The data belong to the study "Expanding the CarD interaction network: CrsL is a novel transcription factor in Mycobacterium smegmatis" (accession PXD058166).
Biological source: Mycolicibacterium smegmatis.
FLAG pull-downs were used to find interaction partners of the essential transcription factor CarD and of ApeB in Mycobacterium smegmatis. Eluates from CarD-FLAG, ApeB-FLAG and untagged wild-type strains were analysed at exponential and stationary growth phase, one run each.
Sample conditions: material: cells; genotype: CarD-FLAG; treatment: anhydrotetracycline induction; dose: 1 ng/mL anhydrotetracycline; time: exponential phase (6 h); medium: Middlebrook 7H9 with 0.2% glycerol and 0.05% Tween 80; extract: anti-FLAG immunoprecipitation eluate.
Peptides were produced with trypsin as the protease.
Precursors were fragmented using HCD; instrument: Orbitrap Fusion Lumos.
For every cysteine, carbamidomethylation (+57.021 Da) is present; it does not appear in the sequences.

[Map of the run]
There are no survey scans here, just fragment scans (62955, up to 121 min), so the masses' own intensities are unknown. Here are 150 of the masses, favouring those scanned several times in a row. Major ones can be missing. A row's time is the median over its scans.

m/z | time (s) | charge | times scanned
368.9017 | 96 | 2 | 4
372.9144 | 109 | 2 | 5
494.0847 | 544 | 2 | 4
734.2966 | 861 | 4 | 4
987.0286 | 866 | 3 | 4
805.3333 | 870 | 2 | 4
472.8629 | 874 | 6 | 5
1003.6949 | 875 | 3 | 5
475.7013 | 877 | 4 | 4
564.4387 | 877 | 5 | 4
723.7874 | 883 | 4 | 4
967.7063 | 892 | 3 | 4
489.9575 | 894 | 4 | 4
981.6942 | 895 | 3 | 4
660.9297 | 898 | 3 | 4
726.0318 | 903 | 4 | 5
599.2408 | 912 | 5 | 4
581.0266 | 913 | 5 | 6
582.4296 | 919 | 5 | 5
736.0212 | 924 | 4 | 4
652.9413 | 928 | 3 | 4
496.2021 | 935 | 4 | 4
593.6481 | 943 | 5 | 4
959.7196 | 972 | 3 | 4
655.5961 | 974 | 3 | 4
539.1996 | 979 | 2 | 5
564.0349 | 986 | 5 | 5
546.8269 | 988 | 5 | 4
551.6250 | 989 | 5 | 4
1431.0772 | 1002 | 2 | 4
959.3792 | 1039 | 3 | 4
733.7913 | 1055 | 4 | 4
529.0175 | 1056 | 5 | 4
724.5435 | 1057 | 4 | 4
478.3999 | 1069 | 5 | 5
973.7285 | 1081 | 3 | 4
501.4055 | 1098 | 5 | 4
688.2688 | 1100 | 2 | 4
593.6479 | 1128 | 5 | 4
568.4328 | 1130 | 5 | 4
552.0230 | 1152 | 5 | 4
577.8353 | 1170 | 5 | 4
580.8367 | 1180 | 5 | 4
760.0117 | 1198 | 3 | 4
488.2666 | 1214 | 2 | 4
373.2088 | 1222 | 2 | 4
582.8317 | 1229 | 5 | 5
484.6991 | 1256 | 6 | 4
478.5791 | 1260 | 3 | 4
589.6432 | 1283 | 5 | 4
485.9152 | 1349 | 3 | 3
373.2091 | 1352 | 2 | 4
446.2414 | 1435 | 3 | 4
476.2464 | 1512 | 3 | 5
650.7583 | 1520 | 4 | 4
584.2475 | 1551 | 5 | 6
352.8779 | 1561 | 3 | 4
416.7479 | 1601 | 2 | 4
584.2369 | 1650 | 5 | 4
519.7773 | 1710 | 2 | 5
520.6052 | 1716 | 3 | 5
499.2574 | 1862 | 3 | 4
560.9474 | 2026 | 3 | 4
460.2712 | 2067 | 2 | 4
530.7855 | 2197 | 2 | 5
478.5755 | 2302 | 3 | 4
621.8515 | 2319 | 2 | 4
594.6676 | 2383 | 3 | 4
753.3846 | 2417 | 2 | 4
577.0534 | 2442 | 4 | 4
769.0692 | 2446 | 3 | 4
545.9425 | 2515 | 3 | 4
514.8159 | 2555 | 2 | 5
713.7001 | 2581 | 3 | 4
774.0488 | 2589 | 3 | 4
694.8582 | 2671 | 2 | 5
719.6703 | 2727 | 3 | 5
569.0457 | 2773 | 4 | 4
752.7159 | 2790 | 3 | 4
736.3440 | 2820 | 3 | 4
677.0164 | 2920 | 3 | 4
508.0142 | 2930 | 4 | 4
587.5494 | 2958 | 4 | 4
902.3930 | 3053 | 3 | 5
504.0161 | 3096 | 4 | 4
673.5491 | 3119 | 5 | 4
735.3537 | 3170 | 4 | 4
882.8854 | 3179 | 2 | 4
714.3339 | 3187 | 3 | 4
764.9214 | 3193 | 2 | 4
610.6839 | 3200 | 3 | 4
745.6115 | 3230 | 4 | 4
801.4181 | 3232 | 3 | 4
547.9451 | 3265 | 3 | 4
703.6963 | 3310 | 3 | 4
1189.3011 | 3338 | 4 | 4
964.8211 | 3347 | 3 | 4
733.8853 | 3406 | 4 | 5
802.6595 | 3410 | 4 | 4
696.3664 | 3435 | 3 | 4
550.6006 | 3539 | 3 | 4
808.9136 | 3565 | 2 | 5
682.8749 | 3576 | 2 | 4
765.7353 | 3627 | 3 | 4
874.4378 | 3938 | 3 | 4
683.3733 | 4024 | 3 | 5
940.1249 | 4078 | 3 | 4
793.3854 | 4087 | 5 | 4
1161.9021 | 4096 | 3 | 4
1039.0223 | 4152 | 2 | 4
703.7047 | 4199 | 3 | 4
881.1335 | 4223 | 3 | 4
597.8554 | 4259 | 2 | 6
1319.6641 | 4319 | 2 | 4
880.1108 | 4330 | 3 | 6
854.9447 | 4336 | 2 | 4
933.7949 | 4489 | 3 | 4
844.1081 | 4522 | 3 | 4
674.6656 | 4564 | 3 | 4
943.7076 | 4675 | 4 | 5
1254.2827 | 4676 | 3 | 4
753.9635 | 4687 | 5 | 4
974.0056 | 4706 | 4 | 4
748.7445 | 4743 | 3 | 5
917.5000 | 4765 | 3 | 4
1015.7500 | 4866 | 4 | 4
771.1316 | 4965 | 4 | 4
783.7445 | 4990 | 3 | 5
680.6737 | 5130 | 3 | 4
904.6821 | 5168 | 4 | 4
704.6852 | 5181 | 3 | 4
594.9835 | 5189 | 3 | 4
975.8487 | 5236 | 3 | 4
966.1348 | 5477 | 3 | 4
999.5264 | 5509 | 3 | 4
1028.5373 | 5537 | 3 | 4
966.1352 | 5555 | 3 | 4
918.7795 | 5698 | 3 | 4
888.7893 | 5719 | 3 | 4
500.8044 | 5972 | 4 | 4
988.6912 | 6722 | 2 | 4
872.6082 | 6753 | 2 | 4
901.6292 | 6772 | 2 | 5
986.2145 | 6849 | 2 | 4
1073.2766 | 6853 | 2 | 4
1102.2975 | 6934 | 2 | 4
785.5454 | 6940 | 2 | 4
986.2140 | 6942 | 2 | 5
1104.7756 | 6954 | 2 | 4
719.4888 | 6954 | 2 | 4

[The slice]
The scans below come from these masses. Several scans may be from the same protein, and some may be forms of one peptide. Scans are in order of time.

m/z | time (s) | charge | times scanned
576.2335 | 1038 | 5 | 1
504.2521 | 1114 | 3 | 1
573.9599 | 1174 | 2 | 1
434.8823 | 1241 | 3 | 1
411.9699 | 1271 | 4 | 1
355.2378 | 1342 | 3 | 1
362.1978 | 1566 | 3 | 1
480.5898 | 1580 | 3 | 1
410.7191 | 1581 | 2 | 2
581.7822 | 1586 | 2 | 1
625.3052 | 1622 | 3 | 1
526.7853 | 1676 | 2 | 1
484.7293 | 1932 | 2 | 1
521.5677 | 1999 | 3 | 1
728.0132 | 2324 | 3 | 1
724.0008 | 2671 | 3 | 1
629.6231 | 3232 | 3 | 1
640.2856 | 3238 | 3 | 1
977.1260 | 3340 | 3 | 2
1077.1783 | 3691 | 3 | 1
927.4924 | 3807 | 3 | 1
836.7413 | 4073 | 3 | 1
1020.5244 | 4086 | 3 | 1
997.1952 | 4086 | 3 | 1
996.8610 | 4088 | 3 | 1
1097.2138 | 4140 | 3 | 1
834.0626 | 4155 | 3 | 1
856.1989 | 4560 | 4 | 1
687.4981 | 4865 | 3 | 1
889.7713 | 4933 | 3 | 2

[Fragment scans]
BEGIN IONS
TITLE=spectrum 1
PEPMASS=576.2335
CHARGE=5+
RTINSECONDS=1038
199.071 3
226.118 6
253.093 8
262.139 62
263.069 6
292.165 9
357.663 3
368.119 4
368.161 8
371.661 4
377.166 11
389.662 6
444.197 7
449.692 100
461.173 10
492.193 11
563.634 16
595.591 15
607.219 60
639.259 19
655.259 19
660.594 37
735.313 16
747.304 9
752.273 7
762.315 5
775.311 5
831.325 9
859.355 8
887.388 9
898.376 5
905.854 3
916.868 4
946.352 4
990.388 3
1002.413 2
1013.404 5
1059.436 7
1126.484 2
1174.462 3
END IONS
Ranked matches: unidentified

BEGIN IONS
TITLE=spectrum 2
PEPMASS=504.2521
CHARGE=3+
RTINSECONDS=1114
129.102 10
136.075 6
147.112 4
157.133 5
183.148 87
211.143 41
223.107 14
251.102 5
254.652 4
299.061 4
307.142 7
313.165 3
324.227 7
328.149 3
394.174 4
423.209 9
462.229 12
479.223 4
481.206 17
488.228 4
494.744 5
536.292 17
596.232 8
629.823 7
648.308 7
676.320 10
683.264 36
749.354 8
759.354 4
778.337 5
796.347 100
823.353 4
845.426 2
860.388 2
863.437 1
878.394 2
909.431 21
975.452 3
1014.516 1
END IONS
Ranked matches:
1. RHEIPETWGTER (prob. 0.99)
Assignments: 223.107 = y4-NH3(2+); 423.209 = b3; 462.229 = y4; 479.223 = y8-H2O(2+); 488.228 = y8(2+); 536.292 = b4; 648.308 = y5; 749.354 = y6; 845.426 = b7-H2O; 860.388 = y7-H2O; 863.437 = b7; 878.394 = y7; 975.452 = y8

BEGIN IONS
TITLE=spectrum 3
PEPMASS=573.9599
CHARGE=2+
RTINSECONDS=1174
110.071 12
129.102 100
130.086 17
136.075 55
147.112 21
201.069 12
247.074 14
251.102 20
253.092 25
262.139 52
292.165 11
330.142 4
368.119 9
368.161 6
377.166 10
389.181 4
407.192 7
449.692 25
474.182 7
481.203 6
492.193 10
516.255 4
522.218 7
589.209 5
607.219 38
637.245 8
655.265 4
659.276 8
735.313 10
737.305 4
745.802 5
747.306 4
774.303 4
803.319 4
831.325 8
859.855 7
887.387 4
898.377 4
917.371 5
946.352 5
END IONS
Ranked matches: unidentified

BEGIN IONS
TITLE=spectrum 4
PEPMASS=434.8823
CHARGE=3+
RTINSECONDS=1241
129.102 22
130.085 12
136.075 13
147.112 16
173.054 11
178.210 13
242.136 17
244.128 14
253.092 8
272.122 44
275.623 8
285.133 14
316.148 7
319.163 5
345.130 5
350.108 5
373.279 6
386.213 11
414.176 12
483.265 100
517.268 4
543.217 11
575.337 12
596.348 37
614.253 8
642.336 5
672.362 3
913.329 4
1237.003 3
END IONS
Ranked matches:
1. FHEEANSDLIK (prob. 0.99)
Assignments: 129.102 = y1-H2O; 130.085 = y1-NH3; 147.112 = y1; 285.133 = b2; 316.148 = internal SDL; 373.279 = y3; 414.176 = b3; 543.217 = b4; 575.337 = y5; 614.253 = b5; 913.329 = b8-NH3

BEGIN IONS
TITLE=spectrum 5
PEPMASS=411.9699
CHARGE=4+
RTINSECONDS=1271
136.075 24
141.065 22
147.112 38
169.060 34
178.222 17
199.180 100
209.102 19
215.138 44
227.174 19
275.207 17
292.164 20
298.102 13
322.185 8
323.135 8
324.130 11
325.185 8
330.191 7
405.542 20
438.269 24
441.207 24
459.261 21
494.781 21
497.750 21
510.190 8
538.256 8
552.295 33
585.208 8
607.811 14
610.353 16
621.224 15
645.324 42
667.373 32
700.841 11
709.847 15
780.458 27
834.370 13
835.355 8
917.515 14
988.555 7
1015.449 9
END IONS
Ranked matches:
1. LLEGEDAHLTQYKK (prob. 0.99)
Assignments: 136.075 = immonium Y; 147.112 = y1; 199.180 = a2; 209.102 = internal AH; 215.138 = internal LT; 227.174 = b2; 275.207 = y2; 292.164 = internal YK; 322.185 = internal AHL; 324.130 = internal DAH; 325.185 = y5-H2O(2+); 330.191 = y8(3+); 438.269 = y3; 459.261 = y7(2+); 494.781 = y8(2+); 552.295 = y9(2+); 607.811 = y10-H2O(2+); 645.324 = y11(2+); 667.373 = y5; 700.841 = y12-H2O(2+); 709.847 = y12(2+); 780.458 = y6; 917.515 = y7; 988.555 = y8

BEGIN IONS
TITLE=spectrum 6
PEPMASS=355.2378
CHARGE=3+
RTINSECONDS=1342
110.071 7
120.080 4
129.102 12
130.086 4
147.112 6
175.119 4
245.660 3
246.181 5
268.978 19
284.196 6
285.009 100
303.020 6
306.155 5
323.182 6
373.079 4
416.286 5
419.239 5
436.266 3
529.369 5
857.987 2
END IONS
Ranked matches:
1. KGHLVLGLVK (prob. 0.99)
Assignments: 110.071 = immonium H; 129.102 = y1-H2O; 130.086 = y1-NH3; 147.112 = y1; 246.181 = y2; 284.196 = internal LGL; 306.155 = b3-NH3; 323.182 = b3; 416.286 = y4; 419.239 = b4-NH3; 436.266 = b4; 529.369 = y5

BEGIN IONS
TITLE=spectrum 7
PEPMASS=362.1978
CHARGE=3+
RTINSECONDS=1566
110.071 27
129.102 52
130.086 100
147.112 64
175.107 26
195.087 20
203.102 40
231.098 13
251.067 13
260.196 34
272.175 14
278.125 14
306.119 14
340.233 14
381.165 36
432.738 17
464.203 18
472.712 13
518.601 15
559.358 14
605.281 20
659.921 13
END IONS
Ranked matches:
1. TTEGHWLLK (prob. 0.90)
Assignments: 110.071 = immonium H; 129.102 = y1-H2O; 130.086 = y1-NH3; 147.112 = y1; 175.107 = a2; 195.087 = internal GH; 203.102 = b2; 231.098 = internal TE; 260.196 = y2; 381.165 = internal GHW; 432.738 = y7-H2O(2+); 559.358 = y4

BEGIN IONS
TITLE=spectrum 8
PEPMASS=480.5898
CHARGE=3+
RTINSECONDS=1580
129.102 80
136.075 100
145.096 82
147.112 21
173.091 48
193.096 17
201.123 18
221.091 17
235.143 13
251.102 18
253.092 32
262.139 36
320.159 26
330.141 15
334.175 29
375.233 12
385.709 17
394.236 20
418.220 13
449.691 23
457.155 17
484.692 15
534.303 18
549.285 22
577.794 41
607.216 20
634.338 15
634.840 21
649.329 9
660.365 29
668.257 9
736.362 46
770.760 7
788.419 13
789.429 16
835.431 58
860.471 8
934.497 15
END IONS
Ranked matches:
1. TAIGYVVSDKMQK (prob. 0.99)
Assignments: 129.102 = y1-H2O; 136.075 = immonium Y; 145.096 = a2; 147.112 = y1; 173.091 = b2; 193.096 = internal GY-CO; 221.091 = internal GY; 320.159 = internal GYV; 334.175 = internal IGY; 418.220 = y7(2+); 534.303 = y4; 549.285 = y9(2+); 577.794 = y10(2+); 634.338 = y11(2+); 634.840 = y11(2+) isotope; 649.329 = y5; 736.362 = y6; 835.431 = y7; 934.497 = y8

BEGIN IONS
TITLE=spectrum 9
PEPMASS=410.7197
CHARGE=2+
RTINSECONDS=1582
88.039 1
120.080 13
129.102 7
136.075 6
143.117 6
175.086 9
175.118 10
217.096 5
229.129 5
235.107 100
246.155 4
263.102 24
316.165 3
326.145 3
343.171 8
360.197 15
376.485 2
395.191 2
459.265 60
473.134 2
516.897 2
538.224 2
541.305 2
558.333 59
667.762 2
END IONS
Ranked matches:
1. DFVVNAR (prob. 0.98)
Assignments: 88.039 = a1; 120.080 = immonium F; 175.118 = y1; 229.129 = y2-NH3; 235.107 = a2; 246.155 = y2; 263.102 = b2; 343.171 = y3-NH3; 360.197 = y3; 459.265 = y4; 541.305 = y5-NH3; 558.333 = y5

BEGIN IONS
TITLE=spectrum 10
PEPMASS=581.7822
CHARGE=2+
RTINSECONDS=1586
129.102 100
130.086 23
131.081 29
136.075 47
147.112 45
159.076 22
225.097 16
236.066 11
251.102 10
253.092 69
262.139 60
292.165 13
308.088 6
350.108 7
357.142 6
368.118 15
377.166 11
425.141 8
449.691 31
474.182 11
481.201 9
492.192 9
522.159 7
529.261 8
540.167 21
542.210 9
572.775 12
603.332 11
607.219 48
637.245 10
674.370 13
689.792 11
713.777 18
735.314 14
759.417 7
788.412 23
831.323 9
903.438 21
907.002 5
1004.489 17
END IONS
Ranked matches:
1. SATDNADDLIK (prob. 0.99)
Assignments: 129.102 = y1-H2O; 130.086 = y1-NH3; 131.081 = a2; 147.112 = y1; 159.076 = b2; 357.142 = b4-H2O; 529.261 = y10-H2O(2+); 572.775 = precursor-H2O(2+); 603.332 = y5; 674.370 = y6; 788.412 = y7; 903.438 = y8; 1004.489 = y9

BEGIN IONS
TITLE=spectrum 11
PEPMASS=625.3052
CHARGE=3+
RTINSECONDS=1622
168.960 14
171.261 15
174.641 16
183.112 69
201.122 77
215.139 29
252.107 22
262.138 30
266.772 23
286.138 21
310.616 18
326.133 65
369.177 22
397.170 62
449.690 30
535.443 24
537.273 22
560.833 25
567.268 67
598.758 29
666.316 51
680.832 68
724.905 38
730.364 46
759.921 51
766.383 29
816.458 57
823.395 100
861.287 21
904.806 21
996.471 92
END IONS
Ranked matches:
1. EVDAVINHGSSVEQAYR (prob. 0.90)
Assignments: 201.122 = a2; 252.107 = internal NH; 286.138 = internal VDA; 326.133 = b3-H2O; 397.170 = b4-H2O; 537.273 = y4; 567.268 = y10(2+); 666.316 = y5; 680.832 = y12(2+); 730.364 = y13(2+); 823.395 = y15(2+); 996.471 = y9

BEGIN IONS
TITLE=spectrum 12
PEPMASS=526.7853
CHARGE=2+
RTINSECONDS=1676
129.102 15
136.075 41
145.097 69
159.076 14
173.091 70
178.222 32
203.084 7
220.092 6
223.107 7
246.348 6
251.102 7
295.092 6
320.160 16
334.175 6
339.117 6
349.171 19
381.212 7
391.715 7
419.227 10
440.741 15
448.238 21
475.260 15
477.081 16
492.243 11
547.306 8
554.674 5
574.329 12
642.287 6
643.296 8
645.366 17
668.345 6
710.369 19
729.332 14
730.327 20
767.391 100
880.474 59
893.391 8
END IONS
Against scan 8, the neutral mass is about 387.19 Da lighter. The peaks in common include that scan's b2. Shifted by that mass, divided by the ion's charge: scan 8's y6 to 349.171 (y3 here), y7 to 448.238 (y4 here), y8 to 547.306 (y5 here), y11(2+) to 440.741 (y8(2+) here).
Ranked matches:
1. TAIGYVVSDK (prob. 0.99)
Assignments: 129.102 = y1-H2O; 136.075 = immonium Y; 145.097 = a2; 173.091 = b2; 320.160 = internal GYV; 334.175 = internal IGY; 349.171 = y3; 419.227 = internal GYVV; 440.741 = y8(2+); 448.238 = y4; 547.306 = y5; 710.369 = y6; 767.391 = y7; 880.474 = y8

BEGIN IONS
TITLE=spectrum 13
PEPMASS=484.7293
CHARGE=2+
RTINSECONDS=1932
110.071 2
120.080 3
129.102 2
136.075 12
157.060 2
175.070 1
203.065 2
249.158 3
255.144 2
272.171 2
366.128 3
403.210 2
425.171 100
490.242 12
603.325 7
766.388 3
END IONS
Ranked matches:
1. SDYLSMPR (prob. 0.99)
Assignments: 136.075 = immonium Y; 175.070 = a2; 203.065 = b2; 255.144 = y2-NH3; 272.171 = y2; 366.128 = b3; 403.210 = y3; 490.242 = y4; 603.325 = y5; 766.388 = y6

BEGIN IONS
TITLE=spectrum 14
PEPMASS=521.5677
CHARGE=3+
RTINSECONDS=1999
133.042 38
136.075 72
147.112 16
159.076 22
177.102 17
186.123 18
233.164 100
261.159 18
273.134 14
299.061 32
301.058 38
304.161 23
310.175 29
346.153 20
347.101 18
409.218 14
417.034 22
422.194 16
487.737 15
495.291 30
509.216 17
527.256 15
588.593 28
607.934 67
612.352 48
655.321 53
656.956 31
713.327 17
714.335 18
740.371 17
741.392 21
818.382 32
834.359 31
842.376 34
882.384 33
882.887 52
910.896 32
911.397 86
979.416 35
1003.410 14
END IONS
Ranked matches:
1. DACLEYALAHDER (prob. 0.90)
Assignments: 133.042 = immonium C(cam); 136.075 = immonium Y; 159.076 = a2; 304.161 = y2; 347.101 = b3; 487.737 = y8(2+); 740.371 = y6

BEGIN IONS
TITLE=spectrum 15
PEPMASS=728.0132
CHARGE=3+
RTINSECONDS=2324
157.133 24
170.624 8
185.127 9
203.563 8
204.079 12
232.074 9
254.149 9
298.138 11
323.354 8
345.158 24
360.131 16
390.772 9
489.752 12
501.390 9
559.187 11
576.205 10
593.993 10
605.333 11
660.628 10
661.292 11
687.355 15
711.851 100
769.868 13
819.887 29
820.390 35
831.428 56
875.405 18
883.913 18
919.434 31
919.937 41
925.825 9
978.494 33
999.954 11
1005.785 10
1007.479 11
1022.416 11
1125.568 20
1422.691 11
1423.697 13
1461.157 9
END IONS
Ranked matches:
1. ALCAQTDPEAFFPEKGGSTR (prob. 0.90)
Assignments: 157.133 = a2; 185.127 = b2; 204.079 = internal CA-CO; 232.074 = internal CA; 298.138 = internal PEA; 345.158 = b3; 360.131 = internal CAQ; 489.752 = y9(2+); 605.333 = y6; 711.851 = y13(2+); 819.887 = y15(2+); 820.390 = y15(2+) isotope; 831.428 = y8; 875.405 = y16-NH3(2+); 883.913 = y16(2+); 919.434 = y17(2+); 919.937 = y17(2+) isotope; 978.494 = y9; 1125.568 = y10; 1422.691 = y13; 1423.697 = y13 isotope

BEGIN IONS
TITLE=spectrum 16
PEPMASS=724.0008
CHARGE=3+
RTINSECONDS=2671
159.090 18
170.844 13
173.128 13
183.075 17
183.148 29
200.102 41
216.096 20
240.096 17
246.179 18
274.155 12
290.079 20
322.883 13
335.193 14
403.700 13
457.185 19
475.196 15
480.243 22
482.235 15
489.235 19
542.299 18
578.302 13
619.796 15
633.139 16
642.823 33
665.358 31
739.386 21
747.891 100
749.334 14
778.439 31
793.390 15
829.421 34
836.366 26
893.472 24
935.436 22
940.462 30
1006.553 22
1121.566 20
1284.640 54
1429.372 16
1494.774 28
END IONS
Ranked matches: no peptide assigned

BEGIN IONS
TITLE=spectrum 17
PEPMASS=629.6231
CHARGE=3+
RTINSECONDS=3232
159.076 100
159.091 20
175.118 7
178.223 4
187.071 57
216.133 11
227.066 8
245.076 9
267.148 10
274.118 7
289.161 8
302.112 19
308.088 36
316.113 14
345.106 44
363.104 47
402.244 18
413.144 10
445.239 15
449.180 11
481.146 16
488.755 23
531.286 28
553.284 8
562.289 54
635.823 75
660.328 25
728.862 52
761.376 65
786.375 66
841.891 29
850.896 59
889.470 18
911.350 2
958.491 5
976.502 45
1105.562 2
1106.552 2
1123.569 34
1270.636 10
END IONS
Ranked matches:
1. DAEDWFFSKTEELNR (prob. 0.99)
Assignments: 159.076 = a2; 159.091 = immonium W; 175.118 = y1; 187.071 = b2; 216.133 = internal SK; 227.066 = internal ED-H2O; 245.076 = internal ED; 274.118 = internal DW-CO; 289.161 = y2; 302.112 = internal DW; 316.113 = b3; 402.244 = y3; 445.239 = y7(2+); 449.180 = internal DWF; 488.755 = y8(2+); 531.286 = y4; 553.284 = y9-H2O(2+); 562.289 = y9(2+); 635.823 = y10(2+); 660.328 = y5; 728.862 = y11(2+); 761.376 = y6; 786.375 = y12(2+); 841.891 = y13-H2O(2+); 850.896 = y13(2+); 889.470 = y7; 911.350 = b7; 958.491 = y8-H2O; 976.502 = y8; 1105.562 = y9-H2O; 1106.552 = y9-NH3; 1123.569 = y9; 1270.636 = y10

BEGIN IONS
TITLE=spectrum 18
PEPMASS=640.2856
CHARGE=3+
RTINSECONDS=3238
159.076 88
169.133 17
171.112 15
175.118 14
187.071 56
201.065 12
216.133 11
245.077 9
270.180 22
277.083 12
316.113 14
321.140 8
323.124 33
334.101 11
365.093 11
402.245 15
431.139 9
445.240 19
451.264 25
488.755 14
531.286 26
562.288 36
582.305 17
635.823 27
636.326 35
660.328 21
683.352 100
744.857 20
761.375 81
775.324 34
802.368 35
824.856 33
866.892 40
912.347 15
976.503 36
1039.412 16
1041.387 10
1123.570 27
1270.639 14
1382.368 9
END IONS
Compared with scan 17, the neutral mass is about 31.99 Da heavier. Recurring here: scan 17's y6, y7(2+), y8, y8(2+), y9, y9(2+), y10 and y10(2+). Moved by the same mass, divided by the ion's charge: scan 17's y11(2+) to 744.857, y12(2+) to 802.368, y13(2+) to 866.892.
Ranked matches:
1. DAEDW(diox)FFSKTEELNR (prob. 0.90)
Assignments: 159.076 = a2; 175.118 = y1; 187.071 = b2; 216.133 = internal SK; 245.077 = internal ED; 316.113 = b3; 334.101 = internal DW(diox); 402.245 = y3; 431.139 = b4; 445.240 = y7(2+); 488.755 = y8(2+); 531.286 = y4; 562.288 = y9(2+); 635.823 = y10(2+); 636.326 = y10(2+) isotope; 660.328 = y5; 744.857 = y11(2+); 761.375 = y6; 802.368 = y12(2+); 866.892 = y13(2+); 976.503 = y8; 1123.570 = y9; 1270.639 = y10

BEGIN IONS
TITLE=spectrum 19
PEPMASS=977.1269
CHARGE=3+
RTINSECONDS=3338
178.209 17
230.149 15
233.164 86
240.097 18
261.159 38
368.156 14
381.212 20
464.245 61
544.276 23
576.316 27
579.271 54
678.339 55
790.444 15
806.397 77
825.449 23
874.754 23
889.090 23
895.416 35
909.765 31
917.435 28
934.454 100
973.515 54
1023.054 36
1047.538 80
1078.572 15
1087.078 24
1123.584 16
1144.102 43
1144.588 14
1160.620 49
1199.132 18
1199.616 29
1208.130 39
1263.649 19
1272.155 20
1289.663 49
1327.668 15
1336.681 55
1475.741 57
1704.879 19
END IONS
Ranked matches: not identified

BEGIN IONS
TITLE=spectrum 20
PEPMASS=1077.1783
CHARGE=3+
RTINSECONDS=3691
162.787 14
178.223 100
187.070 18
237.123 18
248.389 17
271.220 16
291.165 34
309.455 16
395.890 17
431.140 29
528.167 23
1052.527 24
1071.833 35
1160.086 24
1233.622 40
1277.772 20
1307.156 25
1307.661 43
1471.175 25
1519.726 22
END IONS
Against scan 17, the neutral mass is about 1342.67 Da heavier. The peaks in common include that scan's b2. Shifted by that mass, divided by the ion's charge: scan 17's y8(2+) to 1160.086 (y21(2+) here), y9(2+) to 1233.622 (y22(2+) here), y10(2+) to 1307.156 (y23(2+) here).
Ranked matches:
1. DAEDWFFSKTEELNREVATNSELVQSGK (prob. 0.90)
Assignments: 187.070 = b2; 291.165 = y3; 431.140 = b4; 1052.527 = y19(2+); 1160.086 = y21(2+); 1233.622 = y22(2+); 1307.156 = y23(2+); 1307.661 = y23(2+) isotope

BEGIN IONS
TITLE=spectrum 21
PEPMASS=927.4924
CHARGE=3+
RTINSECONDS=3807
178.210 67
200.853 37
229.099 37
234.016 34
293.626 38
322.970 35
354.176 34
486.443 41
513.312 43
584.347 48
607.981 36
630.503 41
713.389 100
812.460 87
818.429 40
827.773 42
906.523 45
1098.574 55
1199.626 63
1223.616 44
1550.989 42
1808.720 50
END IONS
Ranked matches:
1. QLWEKDLDIVPMITGTQVEAPVAAR (prob. 0.90)
Assignments: 229.099 = internal PM; 513.312 = y5; 584.347 = y6; 713.389 = y7; 812.460 = y8; 1098.574 = y11; 1199.626 = y12; 1223.616 = b10-NH3

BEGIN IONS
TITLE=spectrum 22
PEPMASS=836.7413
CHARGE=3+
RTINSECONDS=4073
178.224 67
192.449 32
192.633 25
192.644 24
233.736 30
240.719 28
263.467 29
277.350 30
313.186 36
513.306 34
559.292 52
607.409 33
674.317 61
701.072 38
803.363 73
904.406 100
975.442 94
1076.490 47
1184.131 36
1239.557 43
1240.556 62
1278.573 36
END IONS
Ranked matches:
1. GAIAQLMGAVAQSAYTATEDQQQR (prob. 0.90)
Assignments: 313.186 = b4; 559.292 = y4; 674.317 = y5; 803.363 = y6; 904.406 = y7; 975.442 = y8; 1076.490 = y9; 1239.557 = y10; 1240.556 = y10 isotope

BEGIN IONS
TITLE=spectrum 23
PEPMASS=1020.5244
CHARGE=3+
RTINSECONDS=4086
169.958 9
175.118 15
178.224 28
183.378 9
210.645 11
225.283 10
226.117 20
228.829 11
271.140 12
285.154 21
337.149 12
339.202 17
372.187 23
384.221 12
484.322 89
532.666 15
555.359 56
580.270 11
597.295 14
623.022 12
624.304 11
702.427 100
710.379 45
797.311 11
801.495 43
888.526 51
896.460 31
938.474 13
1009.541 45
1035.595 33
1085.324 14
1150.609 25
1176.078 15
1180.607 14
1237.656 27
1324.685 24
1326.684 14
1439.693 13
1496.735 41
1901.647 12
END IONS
Ranked matches:
1. KNEPQIWLGNVGQVGDSSDFSVFAPIVR (prob. 0.99)
Assignments: 175.118 = y1; 226.117 = b2-NH3; 271.140 = internal GNV; 285.154 = internal LGN; 339.202 = internal PQI; 372.187 = b3; 384.221 = internal LGNV; 484.322 = y4; 555.359 = y5; 580.270 = b5-NH3; 597.295 = b5; 702.427 = y6; 710.379 = b6; 801.495 = y7; 888.526 = y8; 896.460 = b7; 1009.541 = b8; 1035.595 = y9; 1180.607 = b10; 1237.656 = y11; 1324.685 = y12; 1496.735 = y14

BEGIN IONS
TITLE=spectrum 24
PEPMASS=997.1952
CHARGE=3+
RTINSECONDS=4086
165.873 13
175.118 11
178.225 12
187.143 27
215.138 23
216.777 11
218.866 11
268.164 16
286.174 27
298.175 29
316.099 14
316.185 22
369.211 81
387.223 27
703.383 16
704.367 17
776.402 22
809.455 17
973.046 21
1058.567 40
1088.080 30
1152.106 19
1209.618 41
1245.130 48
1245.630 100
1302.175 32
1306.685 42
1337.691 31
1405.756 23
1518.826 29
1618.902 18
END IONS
Ranked matches:
1. TLTALADENDVDIVLVTFGPKPYAAAQR picked at isotope +1 (prob. 0.99)
Assignments: 175.118 = y1; 187.143 = a2; 215.138 = b2; 268.164 = internal LTA-H2O; 286.174 = internal LTA; 298.175 = b3-H2O; 316.185 = b3; 369.211 = b4-H2O; 387.223 = b4; 703.383 = y13(2+); 776.402 = y7; 809.455 = y15(2+); 973.046 = y18(2+); 1058.567 = y10; 1152.106 = y21(2+); 1209.618 = y22(2+); 1245.130 = y23(2+); 1245.630 = y23(2+) isotope; 1306.685 = y12; 1405.756 = y13; 1518.826 = y14

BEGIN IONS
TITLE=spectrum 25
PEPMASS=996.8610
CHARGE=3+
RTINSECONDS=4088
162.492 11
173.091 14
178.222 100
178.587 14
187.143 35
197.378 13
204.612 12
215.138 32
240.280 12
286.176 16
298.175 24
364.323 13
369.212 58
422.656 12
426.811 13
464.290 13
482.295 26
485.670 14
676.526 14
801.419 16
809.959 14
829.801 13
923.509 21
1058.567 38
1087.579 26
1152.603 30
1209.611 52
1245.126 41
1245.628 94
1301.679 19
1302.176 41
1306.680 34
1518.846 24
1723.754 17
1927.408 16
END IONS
Ranked matches:
1. TLTALADENDVDIVLVTFGPKPYAAAQR (prob. 0.90)
Assignments: 173.091 = internal TA; 187.143 = a2; 215.138 = b2; 286.176 = internal LTA; 298.175 = b3-H2O; 369.212 = b4-H2O; 482.295 = b5-H2O; 923.509 = y17(2+); 1058.567 = y10; 1087.579 = y20(2+); 1209.611 = y22(2+); 1245.126 = y23(2+); 1245.628 = y23(2+) isotope; 1301.679 = y24(2+); 1302.176 = y24(2+) isotope; 1306.680 = y12; 1518.846 = y14

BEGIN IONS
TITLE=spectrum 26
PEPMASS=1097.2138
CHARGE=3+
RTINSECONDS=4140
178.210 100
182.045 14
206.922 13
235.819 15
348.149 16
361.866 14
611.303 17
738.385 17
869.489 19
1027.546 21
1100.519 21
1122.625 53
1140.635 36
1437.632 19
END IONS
Ranked matches:
1. FSLTHGLLASLPSSEAVTTNYDNLFETAYK (prob. 0.60)
Assignments: 611.303 = y5; 738.385 = b7-H2O; 869.489 = b8; 1027.546 = b10; 1100.519 = y9; 1122.625 = b11-H2O; 1140.635 = b11

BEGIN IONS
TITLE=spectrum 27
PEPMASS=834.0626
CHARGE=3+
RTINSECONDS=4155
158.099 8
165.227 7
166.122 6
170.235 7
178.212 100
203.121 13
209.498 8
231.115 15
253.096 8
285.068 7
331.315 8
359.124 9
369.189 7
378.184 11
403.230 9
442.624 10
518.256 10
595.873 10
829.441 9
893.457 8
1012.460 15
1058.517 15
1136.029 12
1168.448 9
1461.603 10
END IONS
Ranked matches:
1. MVFVGYSLSDEDFHELIDEVR (prob. 0.90)
Assignments: 203.121 = a2; 231.115 = b2; 378.184 = b3; 403.230 = y3; 518.256 = y4; 1012.460 = y17(2+)

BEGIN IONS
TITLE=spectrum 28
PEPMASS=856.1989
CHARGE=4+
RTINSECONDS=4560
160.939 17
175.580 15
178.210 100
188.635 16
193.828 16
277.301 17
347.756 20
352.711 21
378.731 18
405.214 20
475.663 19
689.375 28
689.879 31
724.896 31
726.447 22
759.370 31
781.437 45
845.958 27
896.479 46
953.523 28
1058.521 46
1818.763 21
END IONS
Ranked matches:
1. VEAARPYAAEITNMLTELAGASALDHPLLVER (prob. 0.90)
Assignments: 689.375 = y13(2+); 689.879 = y13(2+) isotope; 724.896 = y14(2+); 726.447 = y6; 759.370 = b14(2+); 781.437 = y15(2+); 845.958 = y16(2+); 896.479 = y17(2+); 1058.521 = b10

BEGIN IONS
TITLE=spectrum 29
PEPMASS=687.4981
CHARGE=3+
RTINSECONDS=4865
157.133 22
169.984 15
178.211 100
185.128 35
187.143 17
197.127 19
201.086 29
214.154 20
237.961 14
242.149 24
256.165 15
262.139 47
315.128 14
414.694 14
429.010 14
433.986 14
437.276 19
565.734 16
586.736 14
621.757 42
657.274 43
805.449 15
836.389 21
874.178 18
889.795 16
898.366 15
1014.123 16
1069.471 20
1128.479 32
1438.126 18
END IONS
Ranked matches: unknown

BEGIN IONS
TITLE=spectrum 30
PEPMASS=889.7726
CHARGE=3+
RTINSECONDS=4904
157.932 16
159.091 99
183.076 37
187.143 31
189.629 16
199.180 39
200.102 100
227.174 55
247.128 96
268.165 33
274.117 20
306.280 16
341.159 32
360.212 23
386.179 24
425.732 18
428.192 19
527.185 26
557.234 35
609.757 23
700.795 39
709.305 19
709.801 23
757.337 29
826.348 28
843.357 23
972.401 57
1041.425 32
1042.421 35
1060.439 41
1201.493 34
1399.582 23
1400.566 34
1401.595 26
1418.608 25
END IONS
Ranked matches: no reliable match

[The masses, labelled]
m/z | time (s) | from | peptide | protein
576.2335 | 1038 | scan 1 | no label | -
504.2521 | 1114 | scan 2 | RHEIPETWGTER | Uncharacterized protein (I7F7Z3)
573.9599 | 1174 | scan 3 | no label | -
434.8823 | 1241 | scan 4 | FHEEANSDLIK | Uncharacterized protein (I7F7Z3)
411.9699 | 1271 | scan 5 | LLEGEDAHLTQYKK | KRT17 of Homo sapiens (or a close relative), a contaminant
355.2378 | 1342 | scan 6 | KGHLVLGLVK | Uncharacterized protein (I7F7Z3)
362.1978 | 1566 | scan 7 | TTEGHWLLK | Uncharacterized protein (I7F7Z3)
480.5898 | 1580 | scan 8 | TAIGYVVSDKMQK | rpsQ
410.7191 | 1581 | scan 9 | DFVVNAR | Uncharacterized protein (I7F7Z3)
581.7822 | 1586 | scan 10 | SATDNADDLIK | atpG
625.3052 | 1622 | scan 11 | EVDAVINHGSSVEQAYR | gpsA
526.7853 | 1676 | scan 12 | TAIGYVVSDK | rpsQ
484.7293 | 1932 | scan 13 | SDYLSMPR | Uncharacterized protein (I7F7Z3)
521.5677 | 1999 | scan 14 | DACLEYALAHDER | whiB2
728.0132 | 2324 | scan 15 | ALCAQTDPEAFFPEKGGSTR | whiB2
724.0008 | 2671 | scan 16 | no label | -
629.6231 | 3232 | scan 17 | DAEDWFFSKTEELNR | KRT17 of Homo sapiens (or a close relative), a contaminant
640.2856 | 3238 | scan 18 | DAEDW(diox)FFSKTEELNR | KRT17 of Homo sapiens (or a close relative), a contaminant
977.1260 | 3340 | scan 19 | no label | -
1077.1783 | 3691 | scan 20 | DAEDWFFSKTEELNREVATNSELVQSGK | KRT17 of Homo sapiens (or a close relative), a contaminant
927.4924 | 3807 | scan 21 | QLWEKDLDIVPMITGTQVEAPVAAR | Uncharacterized protein (I7F7Z3)
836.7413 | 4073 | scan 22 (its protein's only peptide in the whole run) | GAIAQLMGAVAQSAYTATEDQQQR | Transcriptional regulator, PadR family protein (A0R5K8) (rests on one peptide)
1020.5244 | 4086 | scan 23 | KNEPQIWLGNVGQVGDSSDFSVFAPIVR | Uncharacterized protein (I7F7Z3)
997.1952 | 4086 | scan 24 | TLTALADENDVDIVLVTFGPKPYAAAQR picked at isotope +1 | Uncharacterized protein (I7F7Z3)
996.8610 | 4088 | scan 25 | TLTALADENDVDIVLVTFGPKPYAAAQR | Uncharacterized protein (I7F7Z3)
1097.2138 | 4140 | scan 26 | FSLTHGLLASLPSSEAVTTNYDNLFETAYK (uncertain) | Uncharacterized protein (I7F7Z3), if the peptide is right
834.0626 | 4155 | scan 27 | MVFVGYSLSDEDFHELIDEVR | Uncharacterized protein (I7F7Z3)
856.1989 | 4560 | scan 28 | VEAARPYAAEITNMLTELAGASALDHPLLVER | atpG
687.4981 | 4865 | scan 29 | no label | -
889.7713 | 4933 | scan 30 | no label | -

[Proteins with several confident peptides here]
- Scans 2, 4, 6, 7, 9, 13, 21, 23, 24, 25 and 27: 10 peptides of Uncharacterized protein (MSMEI_1229, I7F7Z3). These scans cover residues 42-53, 61-95, 131-168, 183-193, 326-334, 350-357, 375-395 and 421-445 of its 512 residues. Scan 26 may belong here too.
- Scans 5, 17, 18 and 20: 3 peptides of Keratin, type I cytoskeletal 17 (KRT17, Q04695, Homo sapiens), a common contaminant. These scans cover residues 270-297 and 387-400 of its 432 residues.
- Scans 8 and 12: 2 peptides of Small ribosomal subunit protein uS17 (rpsQ, A0QSE0). These scans cover residues 22-34 of its 98 residues.
- Scans 10 and 28: 2 peptides of ATP synthase gamma chain (atpG, A0R201). These scans cover residues 40-71 and 265-275 of its 307 residues.
- Scans 14 and 15: 2 peptides of Transcriptional regulator WhiB2 (whiB2, A0QTG3). These scans cover residues 65-84 and 97-109 of its 129 residues.